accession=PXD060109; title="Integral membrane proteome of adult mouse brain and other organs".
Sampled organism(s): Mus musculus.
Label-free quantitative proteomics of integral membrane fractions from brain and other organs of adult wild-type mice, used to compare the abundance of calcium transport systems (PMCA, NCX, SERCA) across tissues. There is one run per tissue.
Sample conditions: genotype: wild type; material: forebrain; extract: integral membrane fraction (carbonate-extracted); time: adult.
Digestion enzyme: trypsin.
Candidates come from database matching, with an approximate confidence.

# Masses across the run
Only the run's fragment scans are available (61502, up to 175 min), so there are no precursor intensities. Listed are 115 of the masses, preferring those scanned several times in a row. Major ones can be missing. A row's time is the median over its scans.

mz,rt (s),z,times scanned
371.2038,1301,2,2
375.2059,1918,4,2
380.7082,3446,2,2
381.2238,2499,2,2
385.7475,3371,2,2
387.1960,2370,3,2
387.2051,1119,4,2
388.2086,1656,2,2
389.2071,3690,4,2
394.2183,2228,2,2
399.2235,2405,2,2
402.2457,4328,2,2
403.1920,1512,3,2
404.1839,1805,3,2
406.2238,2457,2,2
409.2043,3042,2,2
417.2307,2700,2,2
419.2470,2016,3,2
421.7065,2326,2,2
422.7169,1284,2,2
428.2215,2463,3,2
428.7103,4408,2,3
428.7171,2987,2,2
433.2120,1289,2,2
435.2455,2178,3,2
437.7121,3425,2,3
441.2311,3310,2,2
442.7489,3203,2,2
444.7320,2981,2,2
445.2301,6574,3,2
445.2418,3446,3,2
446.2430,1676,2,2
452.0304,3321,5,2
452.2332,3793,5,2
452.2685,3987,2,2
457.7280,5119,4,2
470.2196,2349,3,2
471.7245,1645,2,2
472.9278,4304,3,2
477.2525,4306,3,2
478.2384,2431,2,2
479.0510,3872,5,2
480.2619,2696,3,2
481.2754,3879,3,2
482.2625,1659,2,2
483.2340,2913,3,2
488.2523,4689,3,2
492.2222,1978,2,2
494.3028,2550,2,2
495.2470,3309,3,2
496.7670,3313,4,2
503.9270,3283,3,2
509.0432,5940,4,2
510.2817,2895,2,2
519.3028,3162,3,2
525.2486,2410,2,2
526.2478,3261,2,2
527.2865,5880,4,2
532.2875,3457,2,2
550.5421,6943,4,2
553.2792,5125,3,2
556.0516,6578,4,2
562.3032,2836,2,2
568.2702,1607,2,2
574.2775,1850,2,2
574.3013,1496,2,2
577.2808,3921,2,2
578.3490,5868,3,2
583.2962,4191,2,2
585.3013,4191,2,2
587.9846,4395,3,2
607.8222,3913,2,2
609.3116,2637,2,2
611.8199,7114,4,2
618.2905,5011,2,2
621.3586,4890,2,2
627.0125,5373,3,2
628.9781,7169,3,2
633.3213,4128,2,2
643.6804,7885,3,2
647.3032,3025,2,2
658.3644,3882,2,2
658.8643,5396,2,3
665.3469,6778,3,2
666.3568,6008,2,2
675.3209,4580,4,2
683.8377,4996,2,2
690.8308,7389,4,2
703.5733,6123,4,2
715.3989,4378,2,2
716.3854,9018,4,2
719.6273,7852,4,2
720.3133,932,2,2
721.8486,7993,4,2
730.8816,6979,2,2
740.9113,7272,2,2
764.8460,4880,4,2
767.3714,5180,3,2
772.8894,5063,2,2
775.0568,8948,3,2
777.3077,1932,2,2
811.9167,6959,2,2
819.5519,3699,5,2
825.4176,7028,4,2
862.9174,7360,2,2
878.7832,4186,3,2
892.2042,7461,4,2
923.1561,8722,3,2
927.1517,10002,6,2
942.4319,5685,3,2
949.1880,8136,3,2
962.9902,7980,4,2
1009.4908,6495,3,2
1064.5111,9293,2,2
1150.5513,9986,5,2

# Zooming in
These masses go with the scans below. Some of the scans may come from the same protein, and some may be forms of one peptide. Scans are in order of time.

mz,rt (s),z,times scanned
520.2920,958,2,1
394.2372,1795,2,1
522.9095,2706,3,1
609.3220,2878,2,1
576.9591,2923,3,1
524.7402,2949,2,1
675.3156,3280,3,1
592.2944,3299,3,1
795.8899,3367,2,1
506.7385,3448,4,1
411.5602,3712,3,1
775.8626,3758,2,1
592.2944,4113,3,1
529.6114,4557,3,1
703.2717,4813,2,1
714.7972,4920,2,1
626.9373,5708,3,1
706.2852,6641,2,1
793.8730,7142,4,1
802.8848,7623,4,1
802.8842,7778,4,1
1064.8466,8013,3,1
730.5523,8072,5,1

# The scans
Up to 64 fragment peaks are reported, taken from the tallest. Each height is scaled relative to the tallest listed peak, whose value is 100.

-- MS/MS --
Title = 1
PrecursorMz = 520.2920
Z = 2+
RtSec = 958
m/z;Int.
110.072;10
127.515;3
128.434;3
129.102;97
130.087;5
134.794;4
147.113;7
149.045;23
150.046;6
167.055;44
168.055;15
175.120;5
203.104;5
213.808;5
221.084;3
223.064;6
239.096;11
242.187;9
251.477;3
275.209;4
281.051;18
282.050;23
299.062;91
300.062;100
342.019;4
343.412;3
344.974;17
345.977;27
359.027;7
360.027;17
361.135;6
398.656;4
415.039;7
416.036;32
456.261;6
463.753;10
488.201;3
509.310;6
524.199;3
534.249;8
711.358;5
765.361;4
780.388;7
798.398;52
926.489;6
Fragment assignments:
m/z 147.11: y1 +K
m/z 275.21: y2 +K
m/z 509.31: y4 +AY
m/z 711.36: y6 +SD
m/z 798.40: y7 +S
m/z 926.49: y8 +K
m/z 463.75: y8++
m/z 242.19: b2 +LK
m/z 129.10: y1-H2O
m/z 130.09: y1-NH3
m/z 780.39: y7-H2O
Candidates, best first:
1. LKSSDAYKK	90%

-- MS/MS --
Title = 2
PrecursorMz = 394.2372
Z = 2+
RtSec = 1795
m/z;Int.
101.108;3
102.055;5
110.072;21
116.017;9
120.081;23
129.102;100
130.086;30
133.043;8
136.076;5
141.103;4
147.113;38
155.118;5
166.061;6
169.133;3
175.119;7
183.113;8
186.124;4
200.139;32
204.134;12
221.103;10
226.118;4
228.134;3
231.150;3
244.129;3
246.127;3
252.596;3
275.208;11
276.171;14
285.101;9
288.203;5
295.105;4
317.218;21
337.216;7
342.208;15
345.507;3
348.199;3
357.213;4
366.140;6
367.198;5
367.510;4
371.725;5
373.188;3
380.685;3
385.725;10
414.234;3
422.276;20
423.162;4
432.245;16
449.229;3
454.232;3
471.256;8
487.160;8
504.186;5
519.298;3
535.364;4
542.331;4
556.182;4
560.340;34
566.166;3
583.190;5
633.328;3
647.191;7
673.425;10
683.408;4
Fragment assignments:
m/z 147.11: y1 +K
m/z 204.13: y2 +G
m/z 317.22: y3 +L
m/z 432.25: y4 +D
m/z 560.34: y5 +K
m/z 673.43: y6 +L
m/z 337.22: y6++
m/z 228.13: b2 +NL
m/z 471.26: b4 +KD
m/z 129.10: y1-H2O
m/z 130.09: y1-NH3
m/z 186.12: y2-H2O
m/z 414.23: y4-H2O
m/z 542.33: y5-H2O
m/z 454.23: b4-NH3
m/z 200.14: a2
m/z 385.73: prec-NH3++
m/z 357.21: LKD internal
m/z 101.11: Imm-K
Candidates, best first:
1. NLKDLGK	99%

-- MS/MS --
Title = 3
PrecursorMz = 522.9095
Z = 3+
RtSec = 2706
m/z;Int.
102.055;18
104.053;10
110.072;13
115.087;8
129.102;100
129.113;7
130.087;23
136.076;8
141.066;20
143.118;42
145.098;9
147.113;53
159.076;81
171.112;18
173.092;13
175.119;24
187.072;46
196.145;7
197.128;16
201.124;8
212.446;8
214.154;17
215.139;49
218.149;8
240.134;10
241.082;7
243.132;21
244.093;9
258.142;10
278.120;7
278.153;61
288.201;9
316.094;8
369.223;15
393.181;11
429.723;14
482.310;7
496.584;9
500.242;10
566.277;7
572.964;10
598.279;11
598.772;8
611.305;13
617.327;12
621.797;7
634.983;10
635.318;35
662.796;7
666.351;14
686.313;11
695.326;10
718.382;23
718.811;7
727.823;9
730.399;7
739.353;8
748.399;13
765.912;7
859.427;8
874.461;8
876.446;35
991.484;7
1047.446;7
Fragment assignments:
m/z 147.11: y1 +K
m/z 278.15: y2 +M
m/z 393.18: y3 +D
m/z 635.32: y5 +NK
m/z 748.40: y6 +I
m/z 876.45: y7 +Q
m/z 991.48: y8 +D
m/z 598.28: y10++ +GM[+15.9949]
m/z 662.80: y11++ +E
m/z 243.13: b2 +IE
m/z 129.10: y1-H2O
m/z 130.09: y1-NH3
m/z 730.40: y6-H2O
m/z 859.43: y7-NH3
m/z 429.72: y7-H2O++
m/z 566.28: y10-CH4SO++
m/z 718.81: y12-NH3++
m/z 215.14: a2
m/z 102.06: Imm-E
m/z 104.05: Imm-M
Candidates, best first:
1. IEEGM[+15.9949]DQINKDMK	99%

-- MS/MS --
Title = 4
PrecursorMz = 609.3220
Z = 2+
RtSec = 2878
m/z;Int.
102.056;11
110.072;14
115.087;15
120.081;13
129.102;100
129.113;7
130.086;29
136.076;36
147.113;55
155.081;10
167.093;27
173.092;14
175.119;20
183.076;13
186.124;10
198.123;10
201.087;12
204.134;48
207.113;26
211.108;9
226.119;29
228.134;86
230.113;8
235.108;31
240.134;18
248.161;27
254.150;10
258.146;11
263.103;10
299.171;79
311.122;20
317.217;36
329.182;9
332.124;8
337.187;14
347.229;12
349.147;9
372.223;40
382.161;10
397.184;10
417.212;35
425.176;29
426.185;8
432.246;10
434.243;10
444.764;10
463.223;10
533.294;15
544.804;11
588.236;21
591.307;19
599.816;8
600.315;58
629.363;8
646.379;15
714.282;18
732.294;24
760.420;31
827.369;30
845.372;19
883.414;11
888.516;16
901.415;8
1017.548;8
Fragment assignments:
m/z 147.11: y1 +K
m/z 204.13: y2 +G
m/z 317.22: y3 +L
m/z 432.25: y4 +D
m/z 533.29: y5 +T
m/z 646.38: y6 +L
m/z 760.42: y7 +N
m/z 888.52: y8 +K
m/z 444.76: y8++
m/z 1017.55: y9 +E
m/z 544.80: y10++ +A
m/z 201.09: b2 +EA
m/z 901.42: b8
m/z 129.10: y1-H2O
m/z 130.09: y1-NH3
m/z 186.12: y2-H2O
m/z 258.15: y5-H2O++
m/z 183.08: b2-H2O
m/z 883.41: b8-H2O
m/z 102.06: a1
m/z 173.09: a2
m/z 600.32: prec-H2O++
m/z 329.18: AEK internal
Candidates, best first:
1. EAEKNLTDLGK	99%

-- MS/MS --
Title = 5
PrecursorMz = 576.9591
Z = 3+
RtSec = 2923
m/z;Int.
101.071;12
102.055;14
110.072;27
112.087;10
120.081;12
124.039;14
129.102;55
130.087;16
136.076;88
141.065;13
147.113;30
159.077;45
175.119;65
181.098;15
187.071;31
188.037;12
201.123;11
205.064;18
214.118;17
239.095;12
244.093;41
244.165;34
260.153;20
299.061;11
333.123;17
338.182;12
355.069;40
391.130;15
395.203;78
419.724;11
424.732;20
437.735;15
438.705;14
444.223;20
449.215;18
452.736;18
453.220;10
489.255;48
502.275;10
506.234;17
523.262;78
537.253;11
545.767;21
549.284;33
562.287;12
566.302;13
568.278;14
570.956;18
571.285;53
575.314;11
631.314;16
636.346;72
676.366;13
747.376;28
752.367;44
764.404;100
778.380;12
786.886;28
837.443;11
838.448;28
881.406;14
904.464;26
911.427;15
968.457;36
Fragment assignments:
m/z 175.12: y1 +R
m/z 260.15: y4++ +STR
m/z 424.73: y7++ +SLE
m/z 489.26: y8++ +E
m/z 786.89: y14++
m/z 453.22: b4
m/z 566.30: b5 +L
m/z 752.37: b7 +AD
m/z 881.41: b8 +E
m/z 968.46: b9 +S
m/z 502.28: y4-NH3
m/z 631.31: y5-NH3
m/z 778.38: y14-NH3++
m/z 549.28: b5-NH3
m/z 570.96: prec-H2O+++
m/z 571.29: prec-NH3+++
m/z 101.07: Imm-Q
m/z 102.06: Imm-E
m/z 112.09: Imm-R-NH3
Candidates, best first:
1. RAD[-18.0106]QLADESLESTRR	85%

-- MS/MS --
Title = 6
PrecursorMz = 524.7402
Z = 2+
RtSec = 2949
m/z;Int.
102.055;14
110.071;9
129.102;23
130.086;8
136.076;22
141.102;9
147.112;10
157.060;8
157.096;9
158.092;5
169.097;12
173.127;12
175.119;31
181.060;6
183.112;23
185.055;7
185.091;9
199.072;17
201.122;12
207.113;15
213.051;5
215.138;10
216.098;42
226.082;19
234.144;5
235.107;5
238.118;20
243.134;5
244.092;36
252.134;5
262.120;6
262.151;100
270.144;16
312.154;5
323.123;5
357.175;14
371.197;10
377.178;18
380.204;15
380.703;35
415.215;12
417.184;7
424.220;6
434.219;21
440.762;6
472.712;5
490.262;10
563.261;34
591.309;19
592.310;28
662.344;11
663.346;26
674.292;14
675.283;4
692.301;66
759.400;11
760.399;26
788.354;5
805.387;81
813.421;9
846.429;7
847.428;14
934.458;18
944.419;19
Fragment assignments:
m/z 175.12: y1 +R
m/z 434.22: y3 +MQ
m/z 563.26: y4 +E
m/z 692.30: y5 +E
m/z 805.39: y6 +L
m/z 244.09: b2 +NE
m/z 357.18: b3 +L
m/z 158.09: y1-NH3
m/z 674.29: y5-H2O
m/z 675.28: y5-NH3
m/z 788.35: y6-NH3
m/z 226.08: b2-H2O
m/z 216.10: a2
m/z 102.06: Imm-E
Candidates, best first:
1. NELEEMQR	99%

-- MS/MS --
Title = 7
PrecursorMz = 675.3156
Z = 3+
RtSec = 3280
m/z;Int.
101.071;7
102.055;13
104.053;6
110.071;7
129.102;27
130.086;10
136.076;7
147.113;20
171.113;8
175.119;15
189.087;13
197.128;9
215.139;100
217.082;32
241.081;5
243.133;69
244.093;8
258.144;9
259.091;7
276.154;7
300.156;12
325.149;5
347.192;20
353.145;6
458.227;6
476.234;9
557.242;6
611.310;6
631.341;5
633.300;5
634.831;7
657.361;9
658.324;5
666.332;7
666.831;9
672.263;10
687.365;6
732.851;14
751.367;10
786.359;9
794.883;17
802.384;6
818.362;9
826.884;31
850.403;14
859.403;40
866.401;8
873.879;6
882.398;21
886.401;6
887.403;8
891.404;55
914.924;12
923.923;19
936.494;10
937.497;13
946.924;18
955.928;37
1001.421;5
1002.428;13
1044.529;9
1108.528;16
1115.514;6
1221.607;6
Relative to scan 3, the neutral mass is about 457.22 Da heavier. The peaks in common include scan 3's b2 and y1. Shifted by that mass, divided by the ion's charge: scan 3's y10++ to 826.88 (y14++ here), y11++ to 891.40 (y15++ here).
Fragment assignments:
m/z 147.11: y1 +K
m/z 276.15: y2 +E
m/z 347.19: y3 +A
m/z 476.23: y4 +E
m/z 751.37: y6 +M[+15.9949]K
m/z 1108.53: y9 +NKD
m/z 1221.61: y10 +I
m/z 611.31: y10++
m/z 732.85: y12++ +DQ
m/z 826.88: y14++ +GM
m/z 891.40: y15++ +E
m/z 955.93: y16++ +E
m/z 243.13: b2 +IE
m/z 129.10: y1-H2O
m/z 130.09: y1-NH3
m/z 258.14: y2-H2O
m/z 458.23: y4-H2O
m/z 687.37: y6-CH4SO
m/z 1044.53: y9-CH4SO
m/z 666.33: y11-H2O++
m/z 666.83: y11-NH3++
m/z 794.88: y14-CH4SO++
m/z 859.40: y15-CH4SO++
m/z 882.40: y15-H2O++
m/z 923.92: y16-CH4SO++
m/z 946.92: y16-H2O++
m/z 215.14: a2
m/z 241.08: EE-H2O internal
m/z 244.09: DQ internal
m/z 259.09: EE internal
m/z 101.07: Imm-Q
m/z 102.06: Imm-E
m/z 104.05: Imm-M
Candidates, best first:
1. IEEGMDQINKDM[+15.9949]KEAEK	99%

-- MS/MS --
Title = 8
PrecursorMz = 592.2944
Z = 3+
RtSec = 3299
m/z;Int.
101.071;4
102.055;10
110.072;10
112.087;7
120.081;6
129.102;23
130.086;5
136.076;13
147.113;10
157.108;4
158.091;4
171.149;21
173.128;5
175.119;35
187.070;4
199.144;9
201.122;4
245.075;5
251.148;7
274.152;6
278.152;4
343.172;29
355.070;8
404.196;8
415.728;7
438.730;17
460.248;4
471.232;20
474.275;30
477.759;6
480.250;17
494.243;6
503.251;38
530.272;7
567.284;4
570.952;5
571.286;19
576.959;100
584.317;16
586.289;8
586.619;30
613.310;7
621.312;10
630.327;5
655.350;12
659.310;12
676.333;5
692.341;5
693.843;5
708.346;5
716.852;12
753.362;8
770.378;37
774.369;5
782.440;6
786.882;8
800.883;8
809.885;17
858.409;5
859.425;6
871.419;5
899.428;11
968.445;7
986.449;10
Fragment assignments:
m/z 175.12: y1 +R
m/z 274.15: y4++ +S[+27.9949]TR
m/z 676.33: y5 +E
m/z 438.73: y7++ +SL
m/z 503.25: y8++ +E
m/z 716.85: y12++
m/z 774.37: y13++ +D
m/z 809.89: y14++ +A
m/z 343.17: b3 +RAD
m/z 471.23: b4 +Q
m/z 584.32: b5 +L
m/z 655.35: b6 +A
m/z 770.38: b7 +D
m/z 899.43: b8 +E
m/z 986.45: b9 +S
m/z 800.88: b14++
m/z 157.11: y1-H2O
m/z 158.09: y1-NH3
m/z 530.27: y4-NH3
m/z 659.31: y5-NH3
m/z 859.43: y7-NH3
m/z 494.24: y8-H2O++
m/z 708.35: y12-NH3++
m/z 567.28: b5-NH3
m/z 753.36: b7-NH3
m/z 968.45: b9-H2O
m/z 586.29: prec-H2O+++
m/z 586.62: prec-NH3+++
m/z 173.13: SL-CO internal
m/z 187.07: AD internal
m/z 201.12: SL internal
m/z 245.08: DE internal
m/z 101.07: Imm-Q
m/z 102.06: Imm-E
m/z 112.09: Imm-R-NH3
Candidates, best first:
1. RADQLADESLES[+27.9949]TRR	60%
2. RADQLADESLEST[+27.9949]RR	30%
The site of the modification is ambiguous.

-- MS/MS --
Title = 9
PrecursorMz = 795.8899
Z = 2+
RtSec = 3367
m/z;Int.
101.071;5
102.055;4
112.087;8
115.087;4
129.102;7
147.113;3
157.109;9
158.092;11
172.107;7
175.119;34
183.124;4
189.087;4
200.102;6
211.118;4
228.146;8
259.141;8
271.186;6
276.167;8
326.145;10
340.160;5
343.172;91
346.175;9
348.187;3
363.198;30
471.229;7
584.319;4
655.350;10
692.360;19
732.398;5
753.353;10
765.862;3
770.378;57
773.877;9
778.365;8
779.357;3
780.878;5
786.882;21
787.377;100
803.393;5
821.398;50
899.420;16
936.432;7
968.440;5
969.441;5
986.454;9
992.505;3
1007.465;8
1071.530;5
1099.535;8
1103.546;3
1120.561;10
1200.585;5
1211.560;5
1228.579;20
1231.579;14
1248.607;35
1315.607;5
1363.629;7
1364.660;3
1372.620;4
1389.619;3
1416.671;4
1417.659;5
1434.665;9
Fragment assignments:
m/z 175.12: y1 +R
m/z 276.17: y2 +T
m/z 363.20: y3 +S
m/z 692.36: y6 +SLE
m/z 821.40: y7 +E
m/z 936.43: y8 +D
m/z 1007.47: y9 +A
m/z 1248.61: y11 +QL
m/z 1363.63: y12 +D
m/z 1434.67: y13 +A
m/z 228.15: b2 +RA
m/z 343.17: b3 +D
m/z 471.23: b4 +Q
m/z 584.32: b5 +L
m/z 655.35: b6 +A
m/z 770.38: b7 +D
m/z 899.42: b8 +E
m/z 986.45: b9 +S
m/z 1099.54: b10 +L
m/z 1228.58: b11 +E
m/z 1315.61: b12 +S
m/z 1416.67: b13 +T
m/z 157.11: y1-H2O
m/z 158.09: y1-NH3
m/z 259.14: y2-NH3
m/z 346.18: y3-NH3
m/z 803.39: y7-H2O
m/z 1231.58: y11-NH3
m/z 1417.66: y13-NH3
m/z 211.12: b2-NH3
m/z 326.15: b3-NH3
m/z 753.35: b7-NH3
m/z 968.44: b9-H2O
m/z 1211.56: b11-NH3
m/z 1200.59: a11
m/z 786.88: prec-H2O++
m/z 787.38: prec-NH3++
m/z 189.09: ST internal
m/z 101.07: Imm-Q
m/z 102.06: Imm-E
m/z 112.09: Imm-R-NH3
m/z 969.44: b9-H2O 13C
Candidates, best first:
1. RADQLADESLESTR	99%

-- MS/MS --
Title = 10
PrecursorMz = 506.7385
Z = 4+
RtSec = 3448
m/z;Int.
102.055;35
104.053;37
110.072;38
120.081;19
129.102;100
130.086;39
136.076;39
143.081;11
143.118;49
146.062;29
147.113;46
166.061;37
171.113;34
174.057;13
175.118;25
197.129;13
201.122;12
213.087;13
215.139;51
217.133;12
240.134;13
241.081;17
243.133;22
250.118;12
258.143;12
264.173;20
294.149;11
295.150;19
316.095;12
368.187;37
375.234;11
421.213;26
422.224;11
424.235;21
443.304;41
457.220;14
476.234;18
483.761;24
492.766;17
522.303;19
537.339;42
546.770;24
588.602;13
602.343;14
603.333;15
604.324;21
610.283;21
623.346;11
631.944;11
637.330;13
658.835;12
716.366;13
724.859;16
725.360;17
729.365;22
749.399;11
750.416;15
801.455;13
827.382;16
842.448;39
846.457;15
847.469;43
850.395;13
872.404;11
The same neutral mass as scan 7, at another charge, but 3 min later. A modification may sit on another residue here, which would move the fragments between the two sites. The peaks in common include scan 7's b2, y1 and y4.
Fragment assignments:
m/z 147.11: y1 +K
m/z 476.23: y4 +EAE
m/z 604.32: y5 +K
m/z 368.19: y6++ +M
m/z 850.40: y7 +D
m/z 546.77: y9++ +NK
m/z 724.86: y12++ +DQI
m/z 243.13: b2 +IE
m/z 129.10: y1-H2O
m/z 130.09: y1-NH3
m/z 258.14: y2-H2O
m/z 215.14: a2
m/z 102.06: Imm-E
m/z 104.05: Imm-M
m/z 725.36: y12++ 13C
Candidates, best first:
1. IEEGM[+15.9949]DQINKDMKEAEK	99%

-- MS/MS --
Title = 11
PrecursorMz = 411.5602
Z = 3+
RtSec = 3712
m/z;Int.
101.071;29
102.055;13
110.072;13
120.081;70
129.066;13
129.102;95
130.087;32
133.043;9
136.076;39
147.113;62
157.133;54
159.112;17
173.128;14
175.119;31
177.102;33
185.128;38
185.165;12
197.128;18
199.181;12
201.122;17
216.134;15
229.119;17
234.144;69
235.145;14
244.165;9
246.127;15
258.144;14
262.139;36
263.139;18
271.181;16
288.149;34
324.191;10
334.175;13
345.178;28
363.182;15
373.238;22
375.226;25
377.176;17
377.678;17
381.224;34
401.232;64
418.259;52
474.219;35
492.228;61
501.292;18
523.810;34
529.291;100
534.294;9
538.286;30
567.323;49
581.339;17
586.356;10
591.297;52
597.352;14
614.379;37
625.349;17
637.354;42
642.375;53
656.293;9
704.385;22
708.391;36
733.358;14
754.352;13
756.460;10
Fragment assignments:
m/z 147.11: y1 +K
m/z 234.14: y2 +S
m/z 492.23: y4 +EE
m/z 591.30: y5 +V
m/z 704.39: y6 +L
m/z 288.15: b2 +RM
m/z 401.23: b3 +L
m/z 201.12: b3++
m/z 529.29: b4 +Q
m/z 642.38: b5 +L
m/z 129.10: y1-H2O
m/z 130.09: y1-NH3
m/z 216.13: y2-H2O
m/z 345.18: y3-H2O
m/z 474.22: y4-H2O
m/z 625.35: b5-NH3
m/z 373.24: a3
m/z 501.29: a4
m/z 614.38: a5
m/z 101.07: Imm-Q
m/z 102.06: Imm-E
Candidates, best first:
1. RMLQLVEESK	99%
Probably co-isolated: LAVYIDK, charge 2, m/z 411.24; its peaks: b2 185.13, y2 262.14, y3 375.23, y4 538.29, y5 637.35, y6 708.39

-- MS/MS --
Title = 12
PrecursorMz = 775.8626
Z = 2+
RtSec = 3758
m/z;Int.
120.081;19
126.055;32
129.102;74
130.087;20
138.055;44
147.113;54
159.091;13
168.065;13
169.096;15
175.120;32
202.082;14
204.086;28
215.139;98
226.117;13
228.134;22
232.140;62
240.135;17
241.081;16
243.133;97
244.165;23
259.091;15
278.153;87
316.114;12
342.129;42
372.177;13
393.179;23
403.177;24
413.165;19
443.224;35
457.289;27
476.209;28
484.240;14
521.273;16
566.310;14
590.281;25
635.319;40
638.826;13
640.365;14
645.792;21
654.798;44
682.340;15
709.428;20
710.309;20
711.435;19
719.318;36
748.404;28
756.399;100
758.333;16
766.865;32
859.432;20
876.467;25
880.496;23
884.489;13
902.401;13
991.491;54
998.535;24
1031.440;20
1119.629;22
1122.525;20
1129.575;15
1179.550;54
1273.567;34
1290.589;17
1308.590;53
Compared with scan 3, this peptide measures about 16.00 Da lighter. Recurring here: that scan's b2, y1, y2, y3, y5, y6, y7 and y8. Shifted by that mass, divided by the ion's charge: scan 3's y10++ to 590.28, y11++ to 654.80.
Fragment assignments:
m/z 147.11: y1 +K
m/z 278.15: y2 +M
m/z 393.18: y3 +D
m/z 521.27: y4 +K
m/z 635.32: y5 +N
m/z 748.40: y6 +I
m/z 876.47: y7 +Q
m/z 991.49: y8 +D
m/z 1122.53: y9 +M
m/z 1179.55: y10 +G
m/z 590.28: y10++
m/z 1308.59: y11 +E
m/z 654.80: y11++
m/z 719.32: y12++ +E
m/z 243.13: b2 +IE
m/z 372.18: b3 +E
m/z 1273.57: b11
m/z 129.10: y1-H2O
m/z 130.09: y1-NH3
m/z 859.43: y7-NH3
m/z 1290.59: y11-H2O
m/z 645.79: y11-H2O++
m/z 710.31: y12-H2O++
m/z 215.14: a2
m/z 766.87: prec-H2O++
m/z 228.13: IN internal
m/z 241.08: EE-H2O internal
m/z 259.09: EE internal
m/z 316.11: EEG internal
Candidates, best first:
1. IEEGMDQINKDMK	99%

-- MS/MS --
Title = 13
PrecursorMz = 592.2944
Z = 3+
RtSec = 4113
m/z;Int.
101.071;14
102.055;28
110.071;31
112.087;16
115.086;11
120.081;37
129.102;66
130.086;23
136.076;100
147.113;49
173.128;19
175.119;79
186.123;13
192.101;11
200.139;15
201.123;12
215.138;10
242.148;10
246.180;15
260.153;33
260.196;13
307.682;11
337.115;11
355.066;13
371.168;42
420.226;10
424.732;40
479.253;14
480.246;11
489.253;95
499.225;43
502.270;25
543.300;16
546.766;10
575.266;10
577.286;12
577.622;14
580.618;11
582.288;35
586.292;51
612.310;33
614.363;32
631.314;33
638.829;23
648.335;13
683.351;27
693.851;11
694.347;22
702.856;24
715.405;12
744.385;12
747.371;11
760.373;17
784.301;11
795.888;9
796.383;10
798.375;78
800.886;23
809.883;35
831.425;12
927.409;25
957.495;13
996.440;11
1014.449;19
Against scan 5, the neutral mass is about 46.01 Da heavier. Recurring here: that scan's y1, y4++, y7++ and y8++. Moved by the same mass: scan 5's b4 to 499.23, b5 to 612.31, b7 to 798.38, b8 to 927.41, b9 to 1014.45.
Fragment assignments:
m/z 175.12: y1 +R
m/z 260.15: y4++ +STR
m/z 648.34: y5 +E
m/z 424.73: y7++ +SL
m/z 489.25: y8++ +E
m/z 546.77: y9++ +D
m/z 582.29: y10++ +A
m/z 638.83: y11++ +L
m/z 702.86: y12++ +Q
m/z 760.37: y13++ +D
m/z 795.89: y14++ +A
m/z 371.17: b3 +[+27.9949]-RAD
m/z 499.23: b4 +Q
m/z 612.31: b5 +L
m/z 683.35: b6 +A
m/z 798.38: b7 +D
m/z 927.41: b8 +E
m/z 1014.45: b9 +S
m/z 800.89: b14++
m/z 502.27: y4-NH3
m/z 631.31: y5-NH3
m/z 831.43: y7-NH3
m/z 480.25: y8-H2O++
m/z 693.85: y12-H2O++
m/z 694.35: y12-NH3++
m/z 996.44: b9-H2O
m/z 586.29: prec-H2O+++
m/z 173.13: SL-CO internal
m/z 201.12: SL internal
m/z 242.15: QL internal
m/z 101.07: Imm-Q
m/z 102.06: Imm-E
m/z 112.09: Imm-R-NH3
m/z 796.38: y14++ 13C
Candidates, best first:
1. [+27.9949]-RADQLADESLESTRR	75%

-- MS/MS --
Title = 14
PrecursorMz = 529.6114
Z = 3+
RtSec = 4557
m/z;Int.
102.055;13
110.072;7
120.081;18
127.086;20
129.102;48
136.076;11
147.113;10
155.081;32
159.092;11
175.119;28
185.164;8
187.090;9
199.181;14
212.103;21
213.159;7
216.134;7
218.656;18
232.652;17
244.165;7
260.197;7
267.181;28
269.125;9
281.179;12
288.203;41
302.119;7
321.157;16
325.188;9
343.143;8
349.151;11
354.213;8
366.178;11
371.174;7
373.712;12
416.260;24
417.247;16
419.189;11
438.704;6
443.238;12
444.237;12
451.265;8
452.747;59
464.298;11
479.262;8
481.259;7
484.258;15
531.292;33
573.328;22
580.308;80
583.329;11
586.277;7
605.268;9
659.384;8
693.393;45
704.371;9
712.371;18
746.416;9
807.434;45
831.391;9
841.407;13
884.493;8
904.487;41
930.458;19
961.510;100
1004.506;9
Fragment assignments: no assignments
Candidates, best first: no confident match

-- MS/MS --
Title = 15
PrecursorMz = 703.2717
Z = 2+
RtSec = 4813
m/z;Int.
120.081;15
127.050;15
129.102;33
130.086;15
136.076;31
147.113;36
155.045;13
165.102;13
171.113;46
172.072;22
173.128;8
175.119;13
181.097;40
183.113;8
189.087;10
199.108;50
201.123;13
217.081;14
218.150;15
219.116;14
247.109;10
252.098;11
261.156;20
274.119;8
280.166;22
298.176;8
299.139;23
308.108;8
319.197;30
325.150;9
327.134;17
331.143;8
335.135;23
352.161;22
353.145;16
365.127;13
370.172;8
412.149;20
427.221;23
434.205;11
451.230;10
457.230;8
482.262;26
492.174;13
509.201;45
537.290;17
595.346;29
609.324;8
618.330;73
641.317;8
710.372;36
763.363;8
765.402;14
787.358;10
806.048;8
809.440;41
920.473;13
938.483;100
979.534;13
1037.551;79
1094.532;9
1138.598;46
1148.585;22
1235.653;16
Fragment assignments:
m/z 147.11: y1 +K
m/z 261.16: y2 +N
m/z 412.15: y3 +C[+47.9847]
m/z 509.20: y4 +P
m/z 308.11: b2 +FC[+57.0215]
m/z 365.13: b3 +G
m/z 129.10: y1-H2O
m/z 130.09: y1-NH3
m/z 492.17: y4-NH3
m/z 120.08: Imm-F
Candidates, best first:
1. FC[+57.0215]GLC[+57.0215]VC[+57.0215]PC[+47.9847]NK	40%

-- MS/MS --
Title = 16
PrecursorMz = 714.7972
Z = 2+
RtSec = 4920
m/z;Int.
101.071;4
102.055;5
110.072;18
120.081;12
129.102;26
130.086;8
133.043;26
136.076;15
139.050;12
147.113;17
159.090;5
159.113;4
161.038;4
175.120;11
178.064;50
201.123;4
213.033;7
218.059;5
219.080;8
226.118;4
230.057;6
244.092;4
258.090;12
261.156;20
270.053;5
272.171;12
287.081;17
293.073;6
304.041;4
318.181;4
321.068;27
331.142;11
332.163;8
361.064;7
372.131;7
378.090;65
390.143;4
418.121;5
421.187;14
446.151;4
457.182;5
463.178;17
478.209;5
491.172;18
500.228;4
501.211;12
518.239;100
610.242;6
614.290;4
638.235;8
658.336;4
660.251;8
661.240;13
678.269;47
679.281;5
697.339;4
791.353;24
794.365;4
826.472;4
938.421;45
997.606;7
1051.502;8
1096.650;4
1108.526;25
Fragment assignments:
m/z 147.11: y1 +K
m/z 261.16: y2 +N
m/z 421.19: y3 +C[+57.0215]
m/z 518.24: y4 +P
m/z 678.27: y5 +C[+57.0215]
m/z 791.35: y6 +I
m/z 938.42: y7 +F
m/z 1051.50: y8 +L
m/z 1108.53: y9 +G
m/z 321.07: b2 +C[+57.0215]C[+57.0215]
m/z 378.09: b3 +G
m/z 491.17: b4 +L
m/z 129.10: y1-H2O
m/z 130.09: y1-NH3
m/z 500.23: y4-H2O
m/z 501.21: y4-NH3
m/z 661.24: y5-NH3
m/z 133.04: a1
m/z 293.07: a2
m/z 463.18: a4
m/z 218.06: C[+57.0215]G internal
m/z 258.09: C[+57.0215]P internal
m/z 318.18: GLF internal
m/z 331.14: C[+57.0215]GL internal
m/z 372.13: PC[+57.0215]N internal
m/z 418.12: C[+57.0215]PC[+57.0215] internal
m/z 478.21: C[+57.0215]GLF internal
m/z 120.08: Imm-F
Candidates, best first:
1. C[+57.0215]C[+57.0215]GLFIC[+57.0215]PC[+57.0215]NK	99%

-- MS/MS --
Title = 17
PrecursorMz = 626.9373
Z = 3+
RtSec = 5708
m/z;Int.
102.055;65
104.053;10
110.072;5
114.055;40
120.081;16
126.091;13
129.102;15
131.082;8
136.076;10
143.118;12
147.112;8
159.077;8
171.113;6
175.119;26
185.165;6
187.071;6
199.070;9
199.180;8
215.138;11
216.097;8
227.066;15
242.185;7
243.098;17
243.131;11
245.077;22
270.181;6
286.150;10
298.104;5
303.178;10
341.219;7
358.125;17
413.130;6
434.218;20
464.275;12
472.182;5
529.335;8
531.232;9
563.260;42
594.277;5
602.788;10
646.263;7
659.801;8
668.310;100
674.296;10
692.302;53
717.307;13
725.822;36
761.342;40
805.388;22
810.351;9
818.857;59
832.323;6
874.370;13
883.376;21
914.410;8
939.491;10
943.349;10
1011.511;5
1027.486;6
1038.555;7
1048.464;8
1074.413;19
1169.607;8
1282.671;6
Relative to scan 6, the neutral mass is about 830.32 Da heavier. The peaks in common include scan 6's y1, y3, y4, y5 and y6. Moved by the same mass: scan 6's b2 to 1074.41 (b9 here).
Fragment assignments:
m/z 175.12: y1 +R
m/z 303.18: y2 +Q
m/z 434.22: y3 +M
m/z 563.26: y4 +E
m/z 692.30: y5 +E
m/z 805.39: y6 +L
m/z 1048.46: y8 +NE
m/z 602.79: y9++ +R
m/z 668.31: y10++ +M
m/z 725.82: y11++ +D
m/z 761.34: y12++ +A
m/z 818.86: y13++ +D
m/z 883.38: y14++ +E
m/z 114.06: b1 +[+42.0106]-A
m/z 243.10: b2 +E
m/z 358.13: b3 +D
m/z 1074.41: b9
m/z 286.15: y2-NH3
m/z 674.30: y5-H2O
m/z 594.28: y9-NH3++
m/z 659.80: y10-NH3++
m/z 717.31: y11-NH3++
m/z 874.37: y14-H2O++
m/z 159.08: DA-CO internal
m/z 187.07: DA internal
m/z 227.07: ED-H2O internal
m/z 245.08: ED internal
m/z 531.23: MRNE internal
m/z 102.06: Imm-E
m/z 104.05: Imm-M
Candidates, best first:
1. [+42.0106]-AEDADMRNELEEMQR	99%

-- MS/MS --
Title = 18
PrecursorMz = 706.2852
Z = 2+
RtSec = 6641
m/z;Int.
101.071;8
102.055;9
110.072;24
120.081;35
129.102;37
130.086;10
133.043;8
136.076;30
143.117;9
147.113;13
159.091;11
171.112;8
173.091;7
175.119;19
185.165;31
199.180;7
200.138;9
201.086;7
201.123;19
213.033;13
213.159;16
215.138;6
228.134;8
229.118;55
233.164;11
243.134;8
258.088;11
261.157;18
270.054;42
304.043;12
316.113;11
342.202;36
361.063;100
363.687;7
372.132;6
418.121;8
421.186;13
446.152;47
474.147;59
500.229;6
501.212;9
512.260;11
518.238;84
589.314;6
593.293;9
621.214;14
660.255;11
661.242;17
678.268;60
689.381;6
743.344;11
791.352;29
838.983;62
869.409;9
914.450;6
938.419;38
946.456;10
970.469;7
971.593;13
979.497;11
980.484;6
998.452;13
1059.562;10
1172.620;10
Compared with scan 16, the neutral mass is about 17.02 Da lighter. Shared peaks include scan 16's y1, y2, y3, y4, y5, y6 and y7. Moved by the same mass: scan 16's b2 to 304.04, b3 to 361.06, b4 to 474.15.
Fragment assignments:
m/z 147.11: y1 +K
m/z 261.16: y2 +N
m/z 421.19: y3 +C[+57.0215]
m/z 518.24: y4 +P
m/z 678.27: y5 +C[+57.0215]
m/z 791.35: y6 +I
m/z 938.42: y7 +F
m/z 304.04: b2 +C[+39.9949]C[+57.0215]
m/z 361.06: b3 +G
m/z 474.15: b4 +L
m/z 621.21: b5 +F
m/z 129.10: y1-H2O
m/z 130.09: y1-NH3
m/z 500.23: y4-H2O
m/z 501.21: y4-NH3
m/z 661.24: y5-NH3
m/z 446.15: a4
m/z 143.12: GL-CO internal
m/z 171.11: GL internal
m/z 258.09: C[+57.0215]P internal
m/z 372.13: PC[+57.0215]N internal
m/z 418.12: C[+57.0215]PC[+57.0215] internal
m/z 120.08: Imm-F
m/z 133.04: Imm-C(cam)
Candidates, best first:
1. C[+39.9949]C[+57.0215]GLFIC[+57.0215]PC[+57.0215]NK	90%

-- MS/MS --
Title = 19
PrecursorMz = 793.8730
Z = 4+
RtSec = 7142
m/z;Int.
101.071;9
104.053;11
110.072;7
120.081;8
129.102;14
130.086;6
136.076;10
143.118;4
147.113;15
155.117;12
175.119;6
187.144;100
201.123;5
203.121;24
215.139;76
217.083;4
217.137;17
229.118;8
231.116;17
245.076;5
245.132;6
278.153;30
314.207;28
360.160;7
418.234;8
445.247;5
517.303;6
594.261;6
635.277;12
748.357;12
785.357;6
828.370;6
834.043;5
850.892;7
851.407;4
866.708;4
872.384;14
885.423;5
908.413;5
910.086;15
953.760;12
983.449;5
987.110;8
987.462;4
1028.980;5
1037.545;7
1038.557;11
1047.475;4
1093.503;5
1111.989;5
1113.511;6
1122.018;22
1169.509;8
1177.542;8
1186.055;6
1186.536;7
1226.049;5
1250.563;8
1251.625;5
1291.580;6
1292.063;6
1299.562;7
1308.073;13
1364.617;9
Fragment assignments:
m/z 147.11: y1 +K
m/z 278.15: y2 +M
m/z 635.28: y5 +NQD
m/z 885.42: y7 +HI
m/z 594.26: y10++ +GMN
m/z 850.89: y14++
m/z 908.41: y15++ +D
m/z 1028.98: y17++ +QL
m/z 1093.50: y18++ +E
m/z 1122.02: y19++ +G
m/z 1250.56: y21++ +EQ
m/z 834.04: y21+++
m/z 1308.07: y22++ +D
m/z 872.38: y22+++
m/z 1364.62: y23++ +L
m/z 910.09: y23+++
m/z 953.76: y24+++ +M
m/z 215.14: b2 +TL
m/z 314.21: b3 +V
m/z 445.25: b4 +M
m/z 129.10: y1-H2O
m/z 130.09: y1-NH3
m/z 1169.51: y10-H2O
m/z 187.14: a2
m/z 201.12: LD-CO internal
m/z 203.12: VM-CO internal
m/z 217.08: DE-CO internal
m/z 217.14: ML-CO internal
m/z 229.12: LD internal
m/z 231.12: VM internal
m/z 245.08: DE internal
m/z 245.13: ML internal
m/z 360.16: MLD internal
m/z 101.07: Imm-Q
m/z 104.05: Imm-M
m/z 110.07: Imm-H
Candidates, best first:
1. TLVMLDEQGEQLDRVEEGMNHINQDMK	99%

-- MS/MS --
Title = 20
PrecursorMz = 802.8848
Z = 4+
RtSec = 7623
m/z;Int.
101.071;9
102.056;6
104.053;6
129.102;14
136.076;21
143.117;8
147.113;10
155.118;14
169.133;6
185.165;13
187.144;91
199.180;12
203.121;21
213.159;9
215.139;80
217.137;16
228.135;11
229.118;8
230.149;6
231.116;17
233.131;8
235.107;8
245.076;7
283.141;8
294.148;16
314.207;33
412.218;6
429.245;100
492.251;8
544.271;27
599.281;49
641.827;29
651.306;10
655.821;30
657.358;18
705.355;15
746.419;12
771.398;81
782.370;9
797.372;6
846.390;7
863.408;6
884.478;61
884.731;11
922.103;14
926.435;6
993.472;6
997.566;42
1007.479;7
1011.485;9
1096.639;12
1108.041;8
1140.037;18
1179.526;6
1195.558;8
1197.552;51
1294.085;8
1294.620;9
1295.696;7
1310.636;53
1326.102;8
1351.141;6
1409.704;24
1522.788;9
Fragment assignments:
m/z 147.11: y1 +K
m/z 294.15: y2 +M[+15.9949]
m/z 1007.48: y8
m/z 926.44: y15++
m/z 1140.04: y19++
m/z 1326.10: y22++ +DEQ
m/z 922.10: y23+++ +L
m/z 215.14: b2 +TL
m/z 314.21: b3 +V
m/z 129.10: y1-H2O
m/z 230.15: y2-CH4SO
m/z 1108.04: y19-CH4SO++
m/z 187.14: a2
m/z 101.07: Imm-Q
m/z 102.06: Imm-E
m/z 104.05: Imm-M
Candidates, best first:
1. TLVMLDEQGEQLERIEEGMDQINKDM[+15.9949]K	90%
Probably co-isolated: YALNHPDTVEGLVLINIDPNAK, charge 3, m/z 802.76; its peaks: b2 235.11, y4 429.25, y5 544.27, y6 657.36, y7 771.40, y9 997.57, b9 1011.49, y10 1096.64, b11 1197.55, b12 1310.64, b13 1409.70, b14 1522.79

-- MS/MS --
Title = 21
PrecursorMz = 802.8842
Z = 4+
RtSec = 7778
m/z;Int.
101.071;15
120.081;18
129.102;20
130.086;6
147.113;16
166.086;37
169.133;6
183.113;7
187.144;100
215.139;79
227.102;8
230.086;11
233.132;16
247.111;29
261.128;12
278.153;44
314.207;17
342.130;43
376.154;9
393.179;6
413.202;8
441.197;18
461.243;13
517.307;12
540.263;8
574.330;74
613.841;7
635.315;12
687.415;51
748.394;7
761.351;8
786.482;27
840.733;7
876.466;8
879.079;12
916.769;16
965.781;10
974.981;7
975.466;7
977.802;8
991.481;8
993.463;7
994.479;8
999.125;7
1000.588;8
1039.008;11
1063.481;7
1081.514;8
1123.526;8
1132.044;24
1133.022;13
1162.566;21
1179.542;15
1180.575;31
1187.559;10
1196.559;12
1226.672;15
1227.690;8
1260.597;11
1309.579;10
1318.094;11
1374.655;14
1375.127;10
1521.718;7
Same precursor as scan 20, but 3 min later. A modification may sit on another residue here, which would move the fragments between the two sites. The peaks in common include scan 20's b2, b3 and y1.
Fragment assignments:
m/z 147.11: y1 +K
m/z 278.15: y2 +M
m/z 393.18: y3 +D
m/z 635.32: y5 +NK
m/z 748.39: y6 +I
m/z 876.47: y7 +Q
m/z 991.48: y8 +D
m/z 1179.54: y10 +GM
m/z 974.98: y16++
m/z 1039.01: y17++ +Q
m/z 1132.04: y19++ +GE
m/z 840.73: y21+++ +EQ
m/z 1318.09: y22++ +D
m/z 879.08: y22+++
m/z 1374.66: y23++ +L
m/z 916.77: y23+++
m/z 965.78: y24+++ +M[+15.9949]
m/z 215.14: b2 +TL
m/z 314.21: b3 +V
m/z 461.24: b4 +M[+15.9949]
m/z 574.33: b5 +L
m/z 1260.60: b11
m/z 977.80: b25+++
m/z 129.10: y1-H2O
m/z 130.09: y1-NH3
m/z 261.13: y2-NH3
m/z 376.15: y3-NH3
m/z 1123.53: y19-NH3++
m/z 1187.56: y20-NH3++
m/z 1309.58: y22-NH3++
m/z 187.14: a2
m/z 247.11: VM[+15.9949] internal
m/z 101.07: Imm-Q
Candidates, best first:
1. TLVM[+15.9949]LDEQGEQLERIEEGMDQINKDMK	99%
Probably co-isolated: FAQSLYHFSVPEDVVLGTAIGR, charge 3, m/z 802.75; its peaks: y5 517.31, y7 687.42, y8 786.48, b8 994.48, b9 1081.51, b10 1180.58, y12 1226.67

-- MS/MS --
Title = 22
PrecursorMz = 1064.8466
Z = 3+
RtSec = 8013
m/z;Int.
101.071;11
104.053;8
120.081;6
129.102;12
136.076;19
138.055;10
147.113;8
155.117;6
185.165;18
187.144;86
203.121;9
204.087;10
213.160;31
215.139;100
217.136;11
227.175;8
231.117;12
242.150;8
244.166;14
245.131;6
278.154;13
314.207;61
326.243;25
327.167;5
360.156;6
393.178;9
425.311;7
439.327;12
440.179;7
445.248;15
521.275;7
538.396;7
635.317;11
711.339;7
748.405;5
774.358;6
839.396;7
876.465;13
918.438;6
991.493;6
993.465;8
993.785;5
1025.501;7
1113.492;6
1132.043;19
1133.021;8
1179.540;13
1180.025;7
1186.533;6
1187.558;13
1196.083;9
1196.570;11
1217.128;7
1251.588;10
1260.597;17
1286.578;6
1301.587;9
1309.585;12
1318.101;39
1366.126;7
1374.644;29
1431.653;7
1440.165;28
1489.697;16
Compared with scan 21, the neutral mass is about 15.99 Da lighter. Recurring here: scan 21's y5, y6, y7, y8, y10, y19++, y22++ and y23++. Moved by the same mass: scan 21's b4 to 445.25.
Fragment assignments:
m/z 147.11: y1 +K
m/z 278.15: y2 +M
m/z 393.18: y3 +D
m/z 521.28: y4 +K
m/z 635.32: y5 +N
m/z 748.41: y6 +I
m/z 876.47: y7 +Q
m/z 991.49: y8 +D
m/z 1179.54: y10 +GM
m/z 918.44: y15++
m/z 1132.04: y19++
m/z 1260.60: y21++ +EQ
m/z 1318.10: y22++ +D
m/z 1374.64: y23++ +L
m/z 1440.17: y24++ +M
m/z 1489.70: y25++ +V
m/z 993.47: y25+++
m/z 215.14: b2 +TL
m/z 314.21: b3 +V
m/z 445.25: b4 +M
m/z 129.10: y1-H2O
m/z 1187.56: y20-NH3++
m/z 1251.59: y21-H2O++
m/z 1309.59: y22-NH3++
m/z 1366.13: y23-NH3++
m/z 1431.65: y24-NH3++
m/z 187.14: a2
m/z 203.12: VM-CO internal
m/z 217.14: ML-CO internal
m/z 231.12: VM internal
m/z 242.15: QL internal
m/z 245.13: ML internal
m/z 101.07: Imm-Q
m/z 104.05: Imm-M
Candidates, best first:
1. TLVMLDEQGEQLERIEEGMDQINKDMK	99%
Probably co-isolated: VIILVNTPTQYSIMIQNVDVYDEGPYTC[+57.0215]SVQTDNHPK, charge 4, m/z 1063.77; its peaks: b2 213.16, y2 244.17, b3 326.24, b4 439.33, b5 538.40, y6 711.34, y7 839.40, y9 1025.50, y11 1286.58

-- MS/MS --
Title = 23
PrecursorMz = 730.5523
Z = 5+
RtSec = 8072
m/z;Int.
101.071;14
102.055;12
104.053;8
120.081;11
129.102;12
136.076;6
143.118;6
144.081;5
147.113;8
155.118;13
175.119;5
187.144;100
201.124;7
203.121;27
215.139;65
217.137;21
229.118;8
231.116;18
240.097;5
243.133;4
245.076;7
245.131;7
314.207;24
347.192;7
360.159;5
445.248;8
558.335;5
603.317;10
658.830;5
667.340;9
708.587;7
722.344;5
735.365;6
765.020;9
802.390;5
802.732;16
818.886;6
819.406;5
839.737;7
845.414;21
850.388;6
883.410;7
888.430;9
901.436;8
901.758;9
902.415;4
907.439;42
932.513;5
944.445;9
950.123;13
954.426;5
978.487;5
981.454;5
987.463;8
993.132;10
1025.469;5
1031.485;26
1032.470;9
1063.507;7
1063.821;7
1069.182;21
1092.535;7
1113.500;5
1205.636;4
Fragment assignments:
m/z 147.11: y1 +K
m/z 347.19: y3 +AE
m/z 735.37: y6 +MKE
m/z 850.39: y7 +D
m/z 215.14: b2 +TL
m/z 314.21: b3 +V
m/z 445.25: b4 +M
m/z 558.34: b5 +L
m/z 802.39: b7 +DE
m/z 987.46: b9 +QG
m/z 129.10: y1-H2O
m/z 187.14: a2
m/z 360.16: MLD internal
m/z 101.07: Imm-Q
m/z 102.06: Imm-E
m/z 104.05: Imm-M
Candidates, best first:
1. TLVMLDEQGEQLDRVEEGM[+15.9949]NHINQDMKEAEK at M+3	65%
2. TLVMLDEQGEQLDRVEEGMNH[+15.9949]INQDMKEAEK at M+3	5%
3. TLVMLDEQGEQLDRVEEGM[+15.9949]N[+0.9840]HINQDMKEAEK at M+2	5%

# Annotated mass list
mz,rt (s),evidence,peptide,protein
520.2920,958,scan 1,LKSSDAYKK,Snap25
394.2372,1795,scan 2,NLKDLGK,a variant or close relative of Snap25
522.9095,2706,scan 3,IEEGM[+15.9949]DQINKDMK,Snap25
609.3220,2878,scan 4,EAEKNLTDLGK,Snap25
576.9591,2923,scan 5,RAD[-18.0106]QLADESLESTRR,Snap25
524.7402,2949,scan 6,NELEEMQR,Snap25
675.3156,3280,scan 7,IEEGMDQINKDM[+15.9949]KEAEK,Snap25
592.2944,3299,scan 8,RADQLADESLES[+27.9949]TRR (site uncertain),Snap25
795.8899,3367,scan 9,RADQLADESLESTR,Snap25
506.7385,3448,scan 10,IEEGM[+15.9949]DQINKDMKEAEK,Snap25
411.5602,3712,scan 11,RMLQLVEESK,Snap25
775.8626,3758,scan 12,IEEGMDQINKDMK,Snap25
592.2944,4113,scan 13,[+27.9949]-RADQLADESLESTRR (uncertain),"Snap25, if the peptide is right"
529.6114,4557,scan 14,not assigned,-
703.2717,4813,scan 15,FC[+57.0215]GLC[+57.0215]VC[+57.0215]PC[+47.9847]NK (only a guess),"Snap25, if the peptide is right"
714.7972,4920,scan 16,C[+57.0215]C[+57.0215]GLFIC[+57.0215]PC[+57.0215]NK,a variant or close relative of Snap25
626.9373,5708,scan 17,[+42.0106]-AEDADMRNELEEMQR,Snap25
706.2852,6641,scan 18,C[+39.9949]C[+57.0215]GLFIC[+57.0215]PC[+57.0215]NK,a variant or close relative of Snap25
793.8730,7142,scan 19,TLVMLDEQGEQLDRVEEGMNHINQDMK,a variant or close relative of Snap25
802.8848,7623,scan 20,TLVMLDEQGEQLERIEEGMDQINKDM[+15.9949]K,Snap25
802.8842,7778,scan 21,TLVM[+15.9949]LDEQGEQLERIEEGMDQINKDMK,Snap25
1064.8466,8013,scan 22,TLVMLDEQGEQLERIEEGMDQINKDMK,Snap25
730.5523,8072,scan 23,TLVMLDEQGEQLDRVEEGM[+15.9949]NHINQDMKEAEK at M+3 (uncertain),"a variant or close relative of Snap25, if the peptide is right"

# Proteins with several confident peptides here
- Scans 1, 2, 3, 4, 5, 6, 7, 8, 9, 10, 11, 12, 16, 17, 18, 19, 20, 21 and 22: 13 peptides of Synaptosomal-associated protein 25 (Snap25, P60879) or of its close relatives. Scans 13, 15 and 23 may belong here too.